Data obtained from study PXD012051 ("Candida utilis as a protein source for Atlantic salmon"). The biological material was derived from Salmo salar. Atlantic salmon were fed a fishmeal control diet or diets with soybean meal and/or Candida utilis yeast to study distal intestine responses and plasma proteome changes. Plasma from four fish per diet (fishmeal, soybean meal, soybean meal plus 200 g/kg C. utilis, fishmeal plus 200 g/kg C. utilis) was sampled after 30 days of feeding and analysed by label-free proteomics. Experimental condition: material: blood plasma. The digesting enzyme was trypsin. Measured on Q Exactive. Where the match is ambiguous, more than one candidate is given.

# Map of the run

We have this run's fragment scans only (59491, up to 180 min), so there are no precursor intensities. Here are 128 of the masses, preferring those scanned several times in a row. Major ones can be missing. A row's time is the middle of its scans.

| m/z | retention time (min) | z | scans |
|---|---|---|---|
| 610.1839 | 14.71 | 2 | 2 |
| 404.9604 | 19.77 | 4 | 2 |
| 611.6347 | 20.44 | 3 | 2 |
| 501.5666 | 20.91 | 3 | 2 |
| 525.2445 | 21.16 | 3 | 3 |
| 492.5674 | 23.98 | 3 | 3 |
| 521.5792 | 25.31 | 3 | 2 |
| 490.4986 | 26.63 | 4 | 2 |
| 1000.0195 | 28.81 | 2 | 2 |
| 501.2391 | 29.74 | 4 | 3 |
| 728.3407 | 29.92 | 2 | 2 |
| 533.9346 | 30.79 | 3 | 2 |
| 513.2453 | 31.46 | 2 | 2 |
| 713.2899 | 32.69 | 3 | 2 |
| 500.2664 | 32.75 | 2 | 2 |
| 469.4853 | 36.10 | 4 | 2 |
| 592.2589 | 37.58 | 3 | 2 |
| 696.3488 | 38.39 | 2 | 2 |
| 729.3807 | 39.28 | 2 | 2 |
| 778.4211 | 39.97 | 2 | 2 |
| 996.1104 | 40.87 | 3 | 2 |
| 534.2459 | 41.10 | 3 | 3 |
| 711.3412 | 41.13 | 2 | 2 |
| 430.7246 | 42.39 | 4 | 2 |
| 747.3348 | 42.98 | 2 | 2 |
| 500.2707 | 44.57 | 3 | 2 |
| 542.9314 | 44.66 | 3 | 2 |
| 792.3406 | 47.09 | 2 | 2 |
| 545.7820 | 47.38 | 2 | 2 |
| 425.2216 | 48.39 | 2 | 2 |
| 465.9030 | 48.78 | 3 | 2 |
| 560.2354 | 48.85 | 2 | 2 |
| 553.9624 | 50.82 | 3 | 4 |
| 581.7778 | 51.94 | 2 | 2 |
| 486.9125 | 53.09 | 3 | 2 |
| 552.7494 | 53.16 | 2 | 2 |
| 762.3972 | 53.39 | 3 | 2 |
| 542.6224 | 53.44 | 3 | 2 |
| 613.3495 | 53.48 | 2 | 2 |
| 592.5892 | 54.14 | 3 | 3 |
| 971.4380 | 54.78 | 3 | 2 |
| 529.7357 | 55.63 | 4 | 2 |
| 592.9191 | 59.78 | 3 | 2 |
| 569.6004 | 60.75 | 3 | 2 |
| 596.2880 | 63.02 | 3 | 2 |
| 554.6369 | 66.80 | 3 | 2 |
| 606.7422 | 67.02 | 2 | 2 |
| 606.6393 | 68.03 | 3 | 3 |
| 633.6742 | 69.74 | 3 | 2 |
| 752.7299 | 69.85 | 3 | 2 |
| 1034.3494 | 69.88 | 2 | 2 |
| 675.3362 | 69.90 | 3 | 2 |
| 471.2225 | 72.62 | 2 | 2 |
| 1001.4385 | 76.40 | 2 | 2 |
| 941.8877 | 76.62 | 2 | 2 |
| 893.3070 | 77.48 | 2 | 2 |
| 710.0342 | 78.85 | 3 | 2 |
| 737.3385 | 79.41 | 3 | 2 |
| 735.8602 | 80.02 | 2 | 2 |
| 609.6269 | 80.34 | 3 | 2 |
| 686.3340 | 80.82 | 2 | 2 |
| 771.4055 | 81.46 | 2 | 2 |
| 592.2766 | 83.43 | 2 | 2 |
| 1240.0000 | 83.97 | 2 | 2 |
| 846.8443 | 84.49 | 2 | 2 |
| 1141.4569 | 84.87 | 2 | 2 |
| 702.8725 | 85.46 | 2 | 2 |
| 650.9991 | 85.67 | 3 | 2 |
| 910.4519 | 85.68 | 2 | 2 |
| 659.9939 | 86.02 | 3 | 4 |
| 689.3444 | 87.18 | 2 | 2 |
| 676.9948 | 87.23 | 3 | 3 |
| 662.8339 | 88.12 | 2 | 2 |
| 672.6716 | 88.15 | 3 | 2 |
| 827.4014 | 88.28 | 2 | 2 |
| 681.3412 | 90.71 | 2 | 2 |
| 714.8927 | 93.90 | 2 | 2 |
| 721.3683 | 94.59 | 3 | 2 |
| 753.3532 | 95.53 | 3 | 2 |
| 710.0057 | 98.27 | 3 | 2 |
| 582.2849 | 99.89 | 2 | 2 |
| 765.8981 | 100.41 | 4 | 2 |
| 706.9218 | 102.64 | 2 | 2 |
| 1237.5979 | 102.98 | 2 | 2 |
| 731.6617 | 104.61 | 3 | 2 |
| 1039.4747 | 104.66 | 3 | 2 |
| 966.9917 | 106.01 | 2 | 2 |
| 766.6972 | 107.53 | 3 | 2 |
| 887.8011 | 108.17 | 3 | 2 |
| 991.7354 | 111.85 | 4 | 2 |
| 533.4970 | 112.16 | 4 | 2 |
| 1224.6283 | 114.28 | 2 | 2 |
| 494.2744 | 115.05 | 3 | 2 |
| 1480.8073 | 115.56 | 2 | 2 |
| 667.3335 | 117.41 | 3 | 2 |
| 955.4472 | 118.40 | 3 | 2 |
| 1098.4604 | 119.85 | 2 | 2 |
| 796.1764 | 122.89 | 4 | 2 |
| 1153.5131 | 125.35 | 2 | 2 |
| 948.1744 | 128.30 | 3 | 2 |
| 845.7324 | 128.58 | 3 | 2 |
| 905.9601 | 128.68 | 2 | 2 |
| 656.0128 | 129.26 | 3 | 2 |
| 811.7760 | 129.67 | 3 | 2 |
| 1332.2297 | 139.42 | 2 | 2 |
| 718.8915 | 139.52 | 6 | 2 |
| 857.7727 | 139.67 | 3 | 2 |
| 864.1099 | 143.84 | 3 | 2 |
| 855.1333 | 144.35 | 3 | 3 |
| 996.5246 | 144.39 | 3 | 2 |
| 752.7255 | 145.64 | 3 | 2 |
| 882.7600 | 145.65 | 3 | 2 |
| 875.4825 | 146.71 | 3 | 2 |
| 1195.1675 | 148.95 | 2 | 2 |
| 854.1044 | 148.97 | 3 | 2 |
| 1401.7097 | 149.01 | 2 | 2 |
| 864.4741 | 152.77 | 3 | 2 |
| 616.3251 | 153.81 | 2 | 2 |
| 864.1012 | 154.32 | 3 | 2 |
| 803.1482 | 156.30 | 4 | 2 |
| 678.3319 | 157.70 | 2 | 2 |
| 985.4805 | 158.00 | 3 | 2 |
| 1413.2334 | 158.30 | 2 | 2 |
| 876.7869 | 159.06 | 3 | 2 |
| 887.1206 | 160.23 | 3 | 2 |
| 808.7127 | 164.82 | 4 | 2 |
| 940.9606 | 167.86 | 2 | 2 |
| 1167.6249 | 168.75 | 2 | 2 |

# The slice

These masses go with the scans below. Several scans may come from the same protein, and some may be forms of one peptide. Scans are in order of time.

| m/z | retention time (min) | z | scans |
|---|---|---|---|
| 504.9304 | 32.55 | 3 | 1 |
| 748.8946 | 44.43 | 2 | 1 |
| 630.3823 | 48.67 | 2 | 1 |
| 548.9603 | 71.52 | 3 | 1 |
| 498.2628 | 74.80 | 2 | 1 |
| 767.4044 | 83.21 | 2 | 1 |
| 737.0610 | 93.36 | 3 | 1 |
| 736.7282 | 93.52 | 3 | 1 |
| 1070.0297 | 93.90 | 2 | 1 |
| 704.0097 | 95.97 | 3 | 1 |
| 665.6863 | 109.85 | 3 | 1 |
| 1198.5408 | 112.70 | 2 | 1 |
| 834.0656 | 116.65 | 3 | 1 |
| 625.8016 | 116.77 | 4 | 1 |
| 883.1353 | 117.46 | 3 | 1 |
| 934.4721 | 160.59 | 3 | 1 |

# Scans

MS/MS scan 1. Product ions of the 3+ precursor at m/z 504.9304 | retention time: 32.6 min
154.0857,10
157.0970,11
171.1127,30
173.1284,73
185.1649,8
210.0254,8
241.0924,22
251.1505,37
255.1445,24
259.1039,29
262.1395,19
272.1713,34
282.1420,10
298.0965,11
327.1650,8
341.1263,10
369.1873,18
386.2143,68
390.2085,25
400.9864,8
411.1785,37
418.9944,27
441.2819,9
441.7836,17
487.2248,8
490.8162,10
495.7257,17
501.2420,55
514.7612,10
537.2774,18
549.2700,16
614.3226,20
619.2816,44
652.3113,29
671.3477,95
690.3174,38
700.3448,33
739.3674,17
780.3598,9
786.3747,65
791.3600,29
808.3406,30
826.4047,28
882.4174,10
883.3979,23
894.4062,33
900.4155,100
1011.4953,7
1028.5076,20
Sequence: IGNSLKNN[+0.9840]GIDNPR [secure, 99%]
Source protein: a variant or close relative of Uncharacterized protein isoform X1 (LOC106581121, A0A1S3NSH8)
Explained peaks: y2 at 272.1713, y3 at 386.2143, y4 at 501.2420, y5 at 614.3226, y6 at 671.3477, y7 at 786.3747, y8 at 900.4155, y9 at 1028.5076, y9 2+ at 514.7612, y13 2+ at 700.3448, b2 at 171.1127, y2-NH3 at 255.1445, y3-NH3 at 369.1873, y8-NH3 at 883.3979, y9-NH3 at 1011.4953, int. GNS-H2O at 241.0924, int. GNS at 259.1039

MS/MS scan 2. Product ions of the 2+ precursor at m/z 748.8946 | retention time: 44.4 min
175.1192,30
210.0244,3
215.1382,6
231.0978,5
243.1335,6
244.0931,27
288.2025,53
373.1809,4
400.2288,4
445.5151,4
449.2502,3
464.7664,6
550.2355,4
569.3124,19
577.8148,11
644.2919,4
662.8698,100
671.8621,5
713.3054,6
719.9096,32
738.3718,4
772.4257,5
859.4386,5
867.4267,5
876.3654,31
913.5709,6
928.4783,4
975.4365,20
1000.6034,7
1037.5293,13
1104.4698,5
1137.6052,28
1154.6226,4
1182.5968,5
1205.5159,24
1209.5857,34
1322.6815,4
Sequence: GDAVPERLNGAEIR [secure, 99%]
Source protein: Uncharacterized protein isoform X1 (LOC106581121, A0A1S3NSH8)
Explained peaks: y1 at 175.1192, y2 at 288.2025, y7 at 772.4257, y8 2+ at 464.7664, y10 at 1154.6226, y10 2+ at 577.8148, y12 2+ at 662.8698, b3 at 244.0931, b12 at 1209.5857, b13 at 1322.6815, y10-NH3 at 1137.6052, y10-NH3 2+ at 569.3124, int. EI-CO at 215.1382, int. EI at 243.1335

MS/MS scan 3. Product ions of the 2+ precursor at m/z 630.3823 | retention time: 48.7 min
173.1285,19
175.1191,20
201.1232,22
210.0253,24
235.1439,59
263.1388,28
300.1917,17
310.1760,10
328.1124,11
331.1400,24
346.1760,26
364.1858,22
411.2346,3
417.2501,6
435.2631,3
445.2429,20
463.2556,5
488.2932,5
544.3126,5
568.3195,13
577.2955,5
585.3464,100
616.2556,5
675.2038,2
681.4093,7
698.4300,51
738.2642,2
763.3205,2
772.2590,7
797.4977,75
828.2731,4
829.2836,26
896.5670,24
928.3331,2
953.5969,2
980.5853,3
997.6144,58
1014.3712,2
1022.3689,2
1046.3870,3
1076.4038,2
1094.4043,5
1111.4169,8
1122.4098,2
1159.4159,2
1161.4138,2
Sequence: YVTVVLPGQKR [probable, 90%]
Source protein: a variant or close relative of Uncharacterized protein isoform X1 (LOC106581121, A0A1S3NSH8)
Explained peaks: y1 at 175.1191, y4 at 488.2932, y5 at 585.3464, y6 at 698.4300, y7 at 797.4977, y8 at 896.5670, y9 at 997.6144, b2 at 263.1388, b3 at 364.1858, b4 at 463.2556, y5-NH3 at 568.3195, y6-NH3 at 681.4093, y9-NH3 at 980.5853, b3-H2O at 346.1760, b4-H2O at 445.2429, b5-H2O at 544.3126, a2 at 235.1439, a4 at 435.2631, int. VT-CO at 173.1285, int. VT at 201.1232, int. VTV at 300.1917, int. PGQK at 411.2346

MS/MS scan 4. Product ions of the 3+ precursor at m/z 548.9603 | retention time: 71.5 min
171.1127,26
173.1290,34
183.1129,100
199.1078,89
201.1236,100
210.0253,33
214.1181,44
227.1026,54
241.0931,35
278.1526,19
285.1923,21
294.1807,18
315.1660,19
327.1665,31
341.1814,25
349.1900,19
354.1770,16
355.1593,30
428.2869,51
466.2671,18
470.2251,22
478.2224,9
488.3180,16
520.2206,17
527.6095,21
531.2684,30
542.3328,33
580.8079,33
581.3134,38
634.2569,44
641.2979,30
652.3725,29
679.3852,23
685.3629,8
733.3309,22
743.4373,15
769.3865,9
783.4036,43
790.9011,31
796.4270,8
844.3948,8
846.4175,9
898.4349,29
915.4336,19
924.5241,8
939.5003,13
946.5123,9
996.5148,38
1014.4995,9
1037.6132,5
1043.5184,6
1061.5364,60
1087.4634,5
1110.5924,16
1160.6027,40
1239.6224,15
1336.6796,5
Sequence: IGNSLVDN[-17.0265]GIHNPLAK [outside chance, 35%] / anything else [favoured, 65%]
Source protein: Uncharacterized protein isoform X1 (LOC106581121, A0A1S3NSH8), if the peptide is right
Explained peaks: y4 at 428.2869, y5 at 542.3328, y6 at 679.3852, y9 at 946.5123, y10 at 1061.5364, y10 2+ at 531.2684, y11 at 1160.6027, y11 2+ at 580.8079, b2 at 171.1127, y2-NH3 at 201.1236, y10-H2O at 1043.5184, b4-H2O at 354.1770, b4-NH3 at 355.1593, int. NSL at 315.1660, y11 2+ iso1 at 581.3134

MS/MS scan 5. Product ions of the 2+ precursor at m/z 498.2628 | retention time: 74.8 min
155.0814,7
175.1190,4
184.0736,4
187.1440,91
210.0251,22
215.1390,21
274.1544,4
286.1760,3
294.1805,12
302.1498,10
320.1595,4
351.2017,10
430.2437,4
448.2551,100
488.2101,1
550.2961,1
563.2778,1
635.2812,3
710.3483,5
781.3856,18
Sequence: TLAFDPGFK [secure, 99%]
Source protein: Uncharacterized protein isoform X1 (LOC106581121, A0A1S3NSH8)
Explained peaks: y2 at 294.1805, y3 at 351.2017, y4 at 448.2551, y5 at 563.2778, y6 at 710.3483, y7 at 781.3856, b2 at 215.1390, b3 at 286.1760, y4-H2O at 430.2437, a2 at 187.1440, int. PG at 155.0814, int. PGF at 302.1498

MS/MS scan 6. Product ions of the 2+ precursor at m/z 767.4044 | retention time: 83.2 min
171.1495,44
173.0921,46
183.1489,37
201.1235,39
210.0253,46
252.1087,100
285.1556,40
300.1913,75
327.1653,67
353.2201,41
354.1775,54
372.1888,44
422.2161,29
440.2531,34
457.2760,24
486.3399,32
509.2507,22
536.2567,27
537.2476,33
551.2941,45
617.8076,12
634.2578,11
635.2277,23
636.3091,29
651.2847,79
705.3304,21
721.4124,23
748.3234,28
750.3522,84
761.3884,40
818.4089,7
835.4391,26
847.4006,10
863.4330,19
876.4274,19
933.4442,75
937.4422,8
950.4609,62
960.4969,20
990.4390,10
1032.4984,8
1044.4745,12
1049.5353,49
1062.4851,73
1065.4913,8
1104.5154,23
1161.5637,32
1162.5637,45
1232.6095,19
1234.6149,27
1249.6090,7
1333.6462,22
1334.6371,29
Sequence: IGNSLVDNGIHNPLA [secure, 99%]
Source protein: Uncharacterized protein isoform X1 (LOC106581121, A0A1S3NSH8)
Explained peaks: y3 at 300.1913, y5 at 551.2941, y8 at 835.4391, y9 at 950.4609, y10 at 1049.5353, b3 at 285.1556, b4 at 372.1888, b12 at 1234.6149, b12 2+ at 617.8076, y8-NH3 at 818.4089, y9-NH3 at 933.4442, y10-NH3 at 1032.4984, y12-NH3 at 1232.6095, b4-H2O at 354.1775, int. NGIH at 422.2161

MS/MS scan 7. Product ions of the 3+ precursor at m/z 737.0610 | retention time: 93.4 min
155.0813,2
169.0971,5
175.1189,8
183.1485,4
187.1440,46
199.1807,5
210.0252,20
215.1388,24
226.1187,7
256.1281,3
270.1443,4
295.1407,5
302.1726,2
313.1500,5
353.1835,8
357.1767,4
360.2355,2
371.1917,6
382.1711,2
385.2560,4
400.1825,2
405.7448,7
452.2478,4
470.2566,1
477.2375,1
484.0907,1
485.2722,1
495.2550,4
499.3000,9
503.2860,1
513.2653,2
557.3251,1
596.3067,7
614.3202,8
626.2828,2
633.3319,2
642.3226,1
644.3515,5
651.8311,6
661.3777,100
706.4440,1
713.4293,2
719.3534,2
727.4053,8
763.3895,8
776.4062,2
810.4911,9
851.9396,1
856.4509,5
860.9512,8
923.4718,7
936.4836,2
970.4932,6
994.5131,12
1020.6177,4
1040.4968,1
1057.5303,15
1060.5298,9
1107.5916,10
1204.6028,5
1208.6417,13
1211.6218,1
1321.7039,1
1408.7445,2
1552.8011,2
Sequence: TISSVPAGSSLTLAFDPGFKGR selected as M+1 [secure, 99%]
Source protein: Uncharacterized protein isoform X1 (LOC106581121, A0A1S3NSH8)
Explained peaks: y1 at 175.1189, y3 at 360.2355, y6 at 661.3777, y7 at 776.4062, y8 at 923.4718, y9 at 994.5131, y10 at 1107.5916, y11 at 1208.6417, y13 at 1408.7445, y15 at 1552.8011, y17 2+ at 860.9512, b2 at 215.1388, b3 at 302.1726, y6-NH3 at 644.3515, y11-NH3 2+ at 596.3067, y17-H2O 2+ at 851.9396, b4-H2O at 371.1917, b5-H2O at 470.2566, a2 at 187.1440, int. PG at 155.0813, int. PA at 169.0971, int. PAG at 226.1187, int. PAGS at 313.1500, int. PAGSS at 400.1825, int. PAGSSL at 513.2653

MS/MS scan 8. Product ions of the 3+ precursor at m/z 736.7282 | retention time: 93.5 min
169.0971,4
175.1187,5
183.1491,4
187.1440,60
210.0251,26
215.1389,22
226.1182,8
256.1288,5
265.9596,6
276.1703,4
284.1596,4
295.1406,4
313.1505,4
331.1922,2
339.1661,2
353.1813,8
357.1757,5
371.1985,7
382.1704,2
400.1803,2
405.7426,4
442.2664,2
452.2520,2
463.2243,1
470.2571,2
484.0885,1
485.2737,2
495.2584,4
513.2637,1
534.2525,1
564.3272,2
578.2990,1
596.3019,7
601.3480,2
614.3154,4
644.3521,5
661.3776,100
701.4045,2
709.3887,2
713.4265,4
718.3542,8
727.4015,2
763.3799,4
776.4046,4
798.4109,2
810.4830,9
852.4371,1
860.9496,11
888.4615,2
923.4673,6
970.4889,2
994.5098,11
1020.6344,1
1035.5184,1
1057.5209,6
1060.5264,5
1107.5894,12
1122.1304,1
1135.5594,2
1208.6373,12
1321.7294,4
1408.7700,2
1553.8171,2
Sequence: TISSVPAGSSLTLAFDPGFKGR [secure, 99%]
Source protein: Uncharacterized protein isoform X1 (LOC106581121, A0A1S3NSH8)
Explained peaks: y1 at 175.1187, y5 at 564.3272, y6 at 661.3776, y6 2+ at 331.1922, y7 at 776.4046, y8 at 923.4673, y9 at 994.5098, y10 at 1107.5894, y11 at 1208.6373, y12 at 1321.7294, y13 at 1408.7700, y17 2+ at 860.9496, b2 at 215.1389, y6-NH3 at 644.3521, y11-NH3 2+ at 596.3019, y17-NH3 2+ at 852.4371, b3-H2O at 284.1596, b4-H2O at 371.1985, b5-H2O at 470.2571, a2 at 187.1440, int. PA at 169.0971, int. PAG at 226.1182, int. FK at 276.1703, int. PAGS at 313.1505, int. PAGSS at 400.1803, int. PAGSSL at 513.2637

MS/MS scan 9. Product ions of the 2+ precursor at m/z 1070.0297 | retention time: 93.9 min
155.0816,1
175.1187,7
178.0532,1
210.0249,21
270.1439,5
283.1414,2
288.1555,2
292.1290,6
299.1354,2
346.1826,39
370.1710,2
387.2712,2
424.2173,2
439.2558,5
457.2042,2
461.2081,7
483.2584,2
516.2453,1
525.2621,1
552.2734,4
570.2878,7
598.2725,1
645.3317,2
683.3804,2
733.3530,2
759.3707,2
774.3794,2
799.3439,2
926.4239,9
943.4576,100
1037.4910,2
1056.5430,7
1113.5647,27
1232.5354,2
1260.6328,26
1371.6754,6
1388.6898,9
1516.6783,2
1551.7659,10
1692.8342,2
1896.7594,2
Sequence: ATQSSLYQFGIPSNAIDGNR [secure, 99%]
Source protein: a variant or close relative of Uncharacterized protein isoform X1 (LOC106581121, A0A1S3NSH8)
Explained peaks: y1 at 175.1187, y3 at 346.1826, y4 at 461.2081, y6 at 645.3317, y7 at 759.3707, y9 at 943.4576, y10 at 1056.5430, y11 at 1113.5647, y12 at 1260.6328, y13 at 1388.6898, y14 at 1551.7659, y9-NH3 at 926.4239, y13-NH3 at 1371.6754, b2-H2O at 155.0816, b3-H2O at 283.1414, b4-H2O at 370.1710, b5-H2O at 457.2042, b6-H2O at 570.2878, b7-H2O at 733.3530, int. SSL-H2O at 270.1439, int. SSL at 288.1555, int. YQ at 292.1290, int. PSN at 299.1354, int. PSNAI at 483.2584

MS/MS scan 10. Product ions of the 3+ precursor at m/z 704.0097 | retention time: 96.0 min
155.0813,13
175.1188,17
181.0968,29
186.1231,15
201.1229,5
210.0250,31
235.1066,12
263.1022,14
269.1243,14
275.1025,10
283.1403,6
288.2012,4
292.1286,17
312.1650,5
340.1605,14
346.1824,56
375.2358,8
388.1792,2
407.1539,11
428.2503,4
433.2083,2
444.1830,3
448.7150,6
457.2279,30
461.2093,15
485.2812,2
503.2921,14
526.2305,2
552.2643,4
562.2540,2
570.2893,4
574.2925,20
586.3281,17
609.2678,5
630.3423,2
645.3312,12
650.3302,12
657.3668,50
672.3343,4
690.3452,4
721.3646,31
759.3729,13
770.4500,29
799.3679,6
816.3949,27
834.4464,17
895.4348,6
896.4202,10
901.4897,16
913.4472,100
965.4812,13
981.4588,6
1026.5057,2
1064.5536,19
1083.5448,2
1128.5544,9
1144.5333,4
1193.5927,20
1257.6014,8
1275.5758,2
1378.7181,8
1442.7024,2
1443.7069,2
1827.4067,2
Sequence: ATQSSLYEFGIPGNAIDGNR [secure, 99%]
Source protein: Uncharacterized protein isoform X1 (LOC106581121, A0A1S3NSH8)
Explained peaks: y1 at 175.1188, y3 at 346.1824, y4 at 461.2093, y5 at 574.2925, y6 at 645.3312, y7 at 759.3729, y8 at 816.3949, y9 at 913.4472, y9 2+ at 457.2279, y11 at 1083.5448, b4 at 388.1792, y4-NH3 at 444.1830, y8-NH3 at 799.3679, y9-H2O at 895.4348, y9-NH3 at 896.4202, y9-NH3 2+ at 448.7150, b2-H2O at 155.0813, b3-H2O at 283.1403, b6-H2O at 570.2893, int. SL at 201.1229, int. PGN at 269.1243, int. PGNA at 340.1605

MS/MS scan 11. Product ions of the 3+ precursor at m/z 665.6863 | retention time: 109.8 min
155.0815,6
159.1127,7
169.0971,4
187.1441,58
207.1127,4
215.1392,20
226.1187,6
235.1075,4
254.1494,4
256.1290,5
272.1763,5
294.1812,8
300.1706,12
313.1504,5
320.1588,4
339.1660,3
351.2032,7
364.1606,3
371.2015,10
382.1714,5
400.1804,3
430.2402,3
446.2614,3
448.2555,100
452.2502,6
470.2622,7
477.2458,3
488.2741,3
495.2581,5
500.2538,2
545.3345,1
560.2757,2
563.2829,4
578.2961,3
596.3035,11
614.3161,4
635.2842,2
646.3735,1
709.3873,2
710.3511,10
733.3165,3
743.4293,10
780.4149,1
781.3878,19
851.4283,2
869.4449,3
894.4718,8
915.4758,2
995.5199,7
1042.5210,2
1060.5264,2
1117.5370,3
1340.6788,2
Relative to scan 8, this peptide measures about 213.13 Da lighter. The peaks in common include that scan's b2. Moved by the same mass: scan 8's y5 to 351.2032 (y3 here), y6 to 448.2555 (y4 here), y7 to 563.2829 (y5 here), y8 to 710.3511 (y6 here), y9 to 781.3878 (y7 here).
Sequence: TISSVPAGSSLTLAFDPGFK [secure, 99%]
Source protein: Uncharacterized protein isoform X1 (LOC106581121, A0A1S3NSH8)
Explained peaks: y2 at 294.1812, y3 at 351.2032, y4 at 448.2555, y5 at 563.2829, y6 at 710.3511, y7 at 781.3878, y8 at 894.4718, y9 at 995.5199, b2 at 215.1392, b5 at 488.2741, b5-H2O at 470.2622, b10-H2O at 869.4449, a2 at 187.1441, int. PG at 155.0815, int. PA at 169.0971, int. PAG at 226.1187, int. PAGS at 313.1504, int. PAGSS at 400.1804

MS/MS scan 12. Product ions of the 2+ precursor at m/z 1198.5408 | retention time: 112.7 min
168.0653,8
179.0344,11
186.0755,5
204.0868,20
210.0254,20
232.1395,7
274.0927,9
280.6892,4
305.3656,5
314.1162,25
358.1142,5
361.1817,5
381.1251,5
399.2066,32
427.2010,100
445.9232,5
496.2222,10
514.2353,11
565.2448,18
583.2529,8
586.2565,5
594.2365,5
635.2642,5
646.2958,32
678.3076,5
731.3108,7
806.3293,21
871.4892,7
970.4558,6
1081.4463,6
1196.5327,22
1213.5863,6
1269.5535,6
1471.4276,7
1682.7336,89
Sequence: C[+39.9949]AVISSIPAGTSSTFQC[+57.0215]PGMEGR [uncertain, 40%] / anything else [uncertain, 60%]
Source protein: a variant or close relative of Uncharacterized protein isoform X1 (LOC106581121, A0A1S3NSH8), if the peptide is right
Explained peaks: y2 at 232.1395, y3 at 361.1817, y6 at 646.2958, y7 at 806.3293, y9 at 1081.4463, y11 at 1269.5535, y11 2+ at 635.2642, y16 at 1682.7336, b3 at 314.1162, b4 at 427.2010, b5 at 514.2353, b5-H2O at 496.2222, b6-H2O at 583.2529, a4 at 399.2066

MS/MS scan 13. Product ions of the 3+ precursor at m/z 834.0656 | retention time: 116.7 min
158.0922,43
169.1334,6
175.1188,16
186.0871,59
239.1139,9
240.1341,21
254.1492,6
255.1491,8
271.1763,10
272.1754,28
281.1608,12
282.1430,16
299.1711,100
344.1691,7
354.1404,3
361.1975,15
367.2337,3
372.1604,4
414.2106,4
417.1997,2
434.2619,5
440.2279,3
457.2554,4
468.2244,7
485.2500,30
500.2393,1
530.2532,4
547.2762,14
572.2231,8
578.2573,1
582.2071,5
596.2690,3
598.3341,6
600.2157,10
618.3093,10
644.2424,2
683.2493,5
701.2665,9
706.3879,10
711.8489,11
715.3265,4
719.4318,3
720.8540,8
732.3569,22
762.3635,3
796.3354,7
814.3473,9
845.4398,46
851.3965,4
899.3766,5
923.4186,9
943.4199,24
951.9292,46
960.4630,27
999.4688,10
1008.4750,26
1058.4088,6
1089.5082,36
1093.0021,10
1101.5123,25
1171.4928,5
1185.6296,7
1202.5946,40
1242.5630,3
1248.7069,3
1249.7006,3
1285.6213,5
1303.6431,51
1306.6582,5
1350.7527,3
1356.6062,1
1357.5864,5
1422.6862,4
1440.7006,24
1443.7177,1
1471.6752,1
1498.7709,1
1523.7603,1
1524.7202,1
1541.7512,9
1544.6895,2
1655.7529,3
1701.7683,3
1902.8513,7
Sequence: NAIWIGGSC[+57.0215]THTLEDINAWWR [secure, 99%]
Source protein: Uncharacterized protein isoform X1 (LOC106581121, A0A1S3NSH8)
Explained peaks: y1 at 175.1188, y2 at 361.1975, y3 at 547.2762, y4 at 618.3093, y5 at 732.3569, y6 at 845.4398, y7 at 960.4630, y8 at 1089.5082, y9 at 1202.5946, y10 at 1303.6431, y11 at 1440.7006, y11 2+ at 720.8540, y12 at 1541.7512, y13 at 1701.7683, y13 2+ at 851.3965, y15 2+ at 923.4186, y16 at 1902.8513, y16 2+ at 951.9292, y17 2+ at 1008.4750, y18 2+ at 1101.5123, b2 at 186.0871, b3 at 299.1711, b4 at 485.2500, b5 at 598.3341, b15 at 1655.7529, y2-NH3 at 344.1691, y3-NH3 at 530.2532, y5-NH3 at 715.3265, y10-H2O at 1285.6213, y11-H2O at 1422.6862, y11-H2O 2+ at 711.8489, y12-NH3 at 1524.7202, y16-NH3 2+ at 943.4199, y17-H2O 2+ at 999.4688, y18-NH3 2+ at 1093.0021, b3-H2O at 281.1608, b3-NH3 at 282.1430, b4-NH3 at 468.2244, a2 at 158.0922, a3 at 271.1763, a4 at 457.2554, int. TH at 239.1139, int. WIGG at 414.2106

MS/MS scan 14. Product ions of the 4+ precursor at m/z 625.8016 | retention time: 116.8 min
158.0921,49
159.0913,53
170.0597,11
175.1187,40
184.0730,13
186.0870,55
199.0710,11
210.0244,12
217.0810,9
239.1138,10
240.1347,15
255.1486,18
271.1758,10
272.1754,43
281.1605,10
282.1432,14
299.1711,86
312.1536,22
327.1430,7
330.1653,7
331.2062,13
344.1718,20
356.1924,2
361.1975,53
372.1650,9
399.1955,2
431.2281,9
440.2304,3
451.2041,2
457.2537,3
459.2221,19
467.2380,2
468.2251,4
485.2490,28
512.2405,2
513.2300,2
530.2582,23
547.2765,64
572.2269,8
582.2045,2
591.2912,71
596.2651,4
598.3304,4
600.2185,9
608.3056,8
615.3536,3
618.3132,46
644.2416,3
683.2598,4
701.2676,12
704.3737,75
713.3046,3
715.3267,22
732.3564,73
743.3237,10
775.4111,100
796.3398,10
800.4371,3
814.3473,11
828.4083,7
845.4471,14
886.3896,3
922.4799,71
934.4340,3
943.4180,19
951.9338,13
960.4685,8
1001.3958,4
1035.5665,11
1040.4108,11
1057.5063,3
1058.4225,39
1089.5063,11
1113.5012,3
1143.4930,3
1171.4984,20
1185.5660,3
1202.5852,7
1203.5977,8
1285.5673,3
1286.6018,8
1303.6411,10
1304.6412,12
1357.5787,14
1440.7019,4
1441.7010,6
Same neutral mass as scan 13, in a different charge state and at about the same time. Shared peaks include that scan's y5, y6, y7, y8, y9, y10, y11 and y16 2+.
Sequence: NAIWIGGSC[+57.0215]THTLEDINAWWR [secure, 99%]
Source protein: Uncharacterized protein isoform X1 (LOC106581121, A0A1S3NSH8)
Explained peaks: y1 at 175.1187, y2 at 361.1975, y3 at 547.2765, y4 at 618.3132, y5 at 732.3564, y6 at 845.4471, y7 at 960.4685, y8 at 1089.5063, y9 at 1202.5852, y10 at 1303.6411, y11 at 1440.7019, y16 2+ at 951.9338, b2 at 186.0870, b3 at 299.1711, b4 at 485.2490, b5 at 598.3304, y2-NH3 at 344.1718, y5-NH3 at 715.3267, y6-NH3 at 828.4083, y9-NH3 at 1185.5660, y14-NH3 2+ at 886.3896, y16-NH3 2+ at 943.4180, b3-H2O at 281.1605, b3-NH3 at 282.1432, b4-H2O at 467.2380, b4-NH3 at 468.2251, a2 at 158.0921, a3 at 271.1758, a4 at 457.2537, int. TH at 239.1138, int. NAW at 372.1650, Imm-W at 159.0913, y9 iso1 at 1203.5977, y10 iso1 at 1304.6412, y11 iso1 at 1441.7010
Likely interfering peptide: ESLFAIMEVGR, charge 2, m/z 626.32; its peaks: b2 at 217.0810, b3 at 330.1653, y3 at 331.2062, y5 at 591.2912, y6 at 704.3737, y7 at 775.4111, y8 at 922.4799, y9 at 1035.5665

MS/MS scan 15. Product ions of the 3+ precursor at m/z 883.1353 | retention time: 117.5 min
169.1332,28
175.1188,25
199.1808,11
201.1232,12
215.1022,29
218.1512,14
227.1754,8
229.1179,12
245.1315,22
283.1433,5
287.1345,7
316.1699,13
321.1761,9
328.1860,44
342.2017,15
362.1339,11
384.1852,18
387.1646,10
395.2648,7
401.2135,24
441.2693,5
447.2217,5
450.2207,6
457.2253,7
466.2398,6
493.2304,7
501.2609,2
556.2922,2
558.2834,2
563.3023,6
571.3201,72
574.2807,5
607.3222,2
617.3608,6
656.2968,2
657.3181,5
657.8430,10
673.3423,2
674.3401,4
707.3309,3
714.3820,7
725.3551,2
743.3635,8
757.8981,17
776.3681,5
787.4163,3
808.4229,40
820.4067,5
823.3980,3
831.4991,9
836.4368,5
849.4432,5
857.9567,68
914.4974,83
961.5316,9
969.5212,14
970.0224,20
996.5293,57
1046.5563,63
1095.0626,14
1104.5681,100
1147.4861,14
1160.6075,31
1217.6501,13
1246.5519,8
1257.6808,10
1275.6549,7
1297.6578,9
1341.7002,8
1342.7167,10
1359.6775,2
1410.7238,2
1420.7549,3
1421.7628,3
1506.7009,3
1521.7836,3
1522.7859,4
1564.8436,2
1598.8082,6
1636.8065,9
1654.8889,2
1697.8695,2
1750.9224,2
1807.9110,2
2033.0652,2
Sequence: VDLLDTYIVTSITVTNRGDAVPER [secure, 99%]
Source protein: Uncharacterized protein isoform X1 (LOC106581121, A0A1S3NSH8)
Explained peaks: y1 at 175.1188, y3 at 401.2135, y5 at 571.3201, y7 at 743.3635, y11 2+ at 607.3222, y12 2+ at 657.8430, y13 2+ at 714.3820, y14 2+ at 757.8981, y15 2+ at 808.4229, y16 2+ at 857.9567, y17 2+ at 914.4974, y19 2+ at 1046.5563, y21 2+ at 1160.6075, b2 at 215.1022, b3 at 328.1860, b4 at 441.2693, b5 at 556.2922, b7 at 820.4067, y2-NH3 at 287.1345, y3-NH3 at 384.1852, y7-H2O at 725.3551, y12-NH3 at 1297.6578, y13-NH3 at 1410.7238, y15-NH3 at 1598.8082, y16-NH3 at 1697.8695, y16-NH3 2+ at 849.4432, y20-H2O 2+ at 1095.0626, int. LL-CO at 199.1808, int. VT at 201.1232, int. LL at 227.1754, int. DL at 229.1179, int. DLL at 342.2017, int. DLLD at 457.2253, int. LDTY at 493.2304

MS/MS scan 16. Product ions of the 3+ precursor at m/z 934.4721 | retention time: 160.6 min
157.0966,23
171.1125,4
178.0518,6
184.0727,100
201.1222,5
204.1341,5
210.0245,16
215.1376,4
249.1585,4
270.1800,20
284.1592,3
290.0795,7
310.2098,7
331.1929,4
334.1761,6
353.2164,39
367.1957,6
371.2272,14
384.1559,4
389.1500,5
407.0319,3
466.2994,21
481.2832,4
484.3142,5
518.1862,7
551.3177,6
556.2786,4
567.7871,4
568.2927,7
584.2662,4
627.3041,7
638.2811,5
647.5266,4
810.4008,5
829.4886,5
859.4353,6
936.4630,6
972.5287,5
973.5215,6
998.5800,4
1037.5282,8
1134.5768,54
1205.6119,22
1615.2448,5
Sequence: [+43.0058]-LLTLC[+57.0215]EVEVYGYLAPTGDNVALYGK [uncertain, 40%] / anything else [uncertain, 60%]
Source protein: Uncharacterized protein isoform X1 (LOC106581121, A0A1S3NSH8), if the peptide is right
Explained peaks: y2 at 204.1341, y3 at 367.1957, y5 at 551.3177, y10 at 1037.5282, y11 at 1134.5768, y11 2+ at 567.7871, y12 at 1205.6119, b1 at 157.0966, b2 at 270.1800, b3 at 371.2272, b4 at 484.3142, b3-H2O at 353.2164, b4-H2O at 466.2994, int. VA at 171.1125, int. LT at 215.1376, int. C[+57.0215]E at 290.0795, int. GYL at 334.1761, int. YGY at 384.1559, int. C[+57.0215]EV at 389.1500, int. C[+57.0215]EVE at 518.1862, int. PTGDNV at 584.2662

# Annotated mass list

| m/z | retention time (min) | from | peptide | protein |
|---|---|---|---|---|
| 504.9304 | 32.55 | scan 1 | IGNSLKNN[+0.9840]GIDNPR | a variant or close relative of Uncharacterized protein isoform X1 (A0A1S3NSH8) |
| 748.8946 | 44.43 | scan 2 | GDAVPERLNGAEIR | Uncharacterized protein isoform X1 (A0A1S3NSH8) |
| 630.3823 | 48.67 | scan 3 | YVTVVLPGQKR | a variant or close relative of Uncharacterized protein isoform X1 (A0A1S3NSH8) |
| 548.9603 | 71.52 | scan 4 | IGNSLVDN[-17.0265]GIHNPLAK (only a guess) | Uncharacterized protein isoform X1 (A0A1S3NSH8), if the peptide is right |
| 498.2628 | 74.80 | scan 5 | TLAFDPGFK | Uncharacterized protein isoform X1 (A0A1S3NSH8) |
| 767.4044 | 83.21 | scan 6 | IGNSLVDNGIHNPLA | Uncharacterized protein isoform X1 (A0A1S3NSH8) |
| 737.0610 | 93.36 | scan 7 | TISSVPAGSSLTLAFDPGFKGR selected as M+1 | Uncharacterized protein isoform X1 (A0A1S3NSH8) |
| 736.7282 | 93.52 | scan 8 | TISSVPAGSSLTLAFDPGFKGR | Uncharacterized protein isoform X1 (A0A1S3NSH8) |
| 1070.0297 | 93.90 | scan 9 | ATQSSLYQFGIPSNAIDGNR | a variant or close relative of Uncharacterized protein isoform X1 (A0A1S3NSH8) |
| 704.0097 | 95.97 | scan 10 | ATQSSLYEFGIPGNAIDGNR | Uncharacterized protein isoform X1 (A0A1S3NSH8) |
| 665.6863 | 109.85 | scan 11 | TISSVPAGSSLTLAFDPGFK | Uncharacterized protein isoform X1 (A0A1S3NSH8) |
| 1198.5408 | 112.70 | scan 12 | C[+39.9949]AVISSIPAGTSSTFQC[+57.0215]PGMEGR (only a guess) | a variant or close relative of Uncharacterized protein isoform X1 (A0A1S3NSH8), if the peptide is right |
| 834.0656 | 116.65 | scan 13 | NAIWIGGSC[+57.0215]THTLEDINAWWR | Uncharacterized protein isoform X1 (A0A1S3NSH8) |
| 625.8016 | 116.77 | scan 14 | NAIWIGGSC[+57.0215]THTLEDINAWWR | Uncharacterized protein isoform X1 (A0A1S3NSH8) |
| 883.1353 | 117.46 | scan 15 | VDLLDTYIVTSITVTNRGDAVPER | Uncharacterized protein isoform X1 (A0A1S3NSH8) |
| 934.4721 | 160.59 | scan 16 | [+43.0058]-LLTLC[+57.0215]EVEVYGYLAPTGDNVALYGK (only a guess) | Uncharacterized protein isoform X1 (A0A1S3NSH8), if the peptide is right |

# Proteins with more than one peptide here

- Scans 1, 2, 3, 5, 6, 7, 8, 9, 10, 11, 13, 14 and 15: 11 peptides of Uncharacterized protein isoform X1 (LOC106581121, A0A1S3NSH8) or of its close relatives. Scans 4, 12 and 16 may belong here too.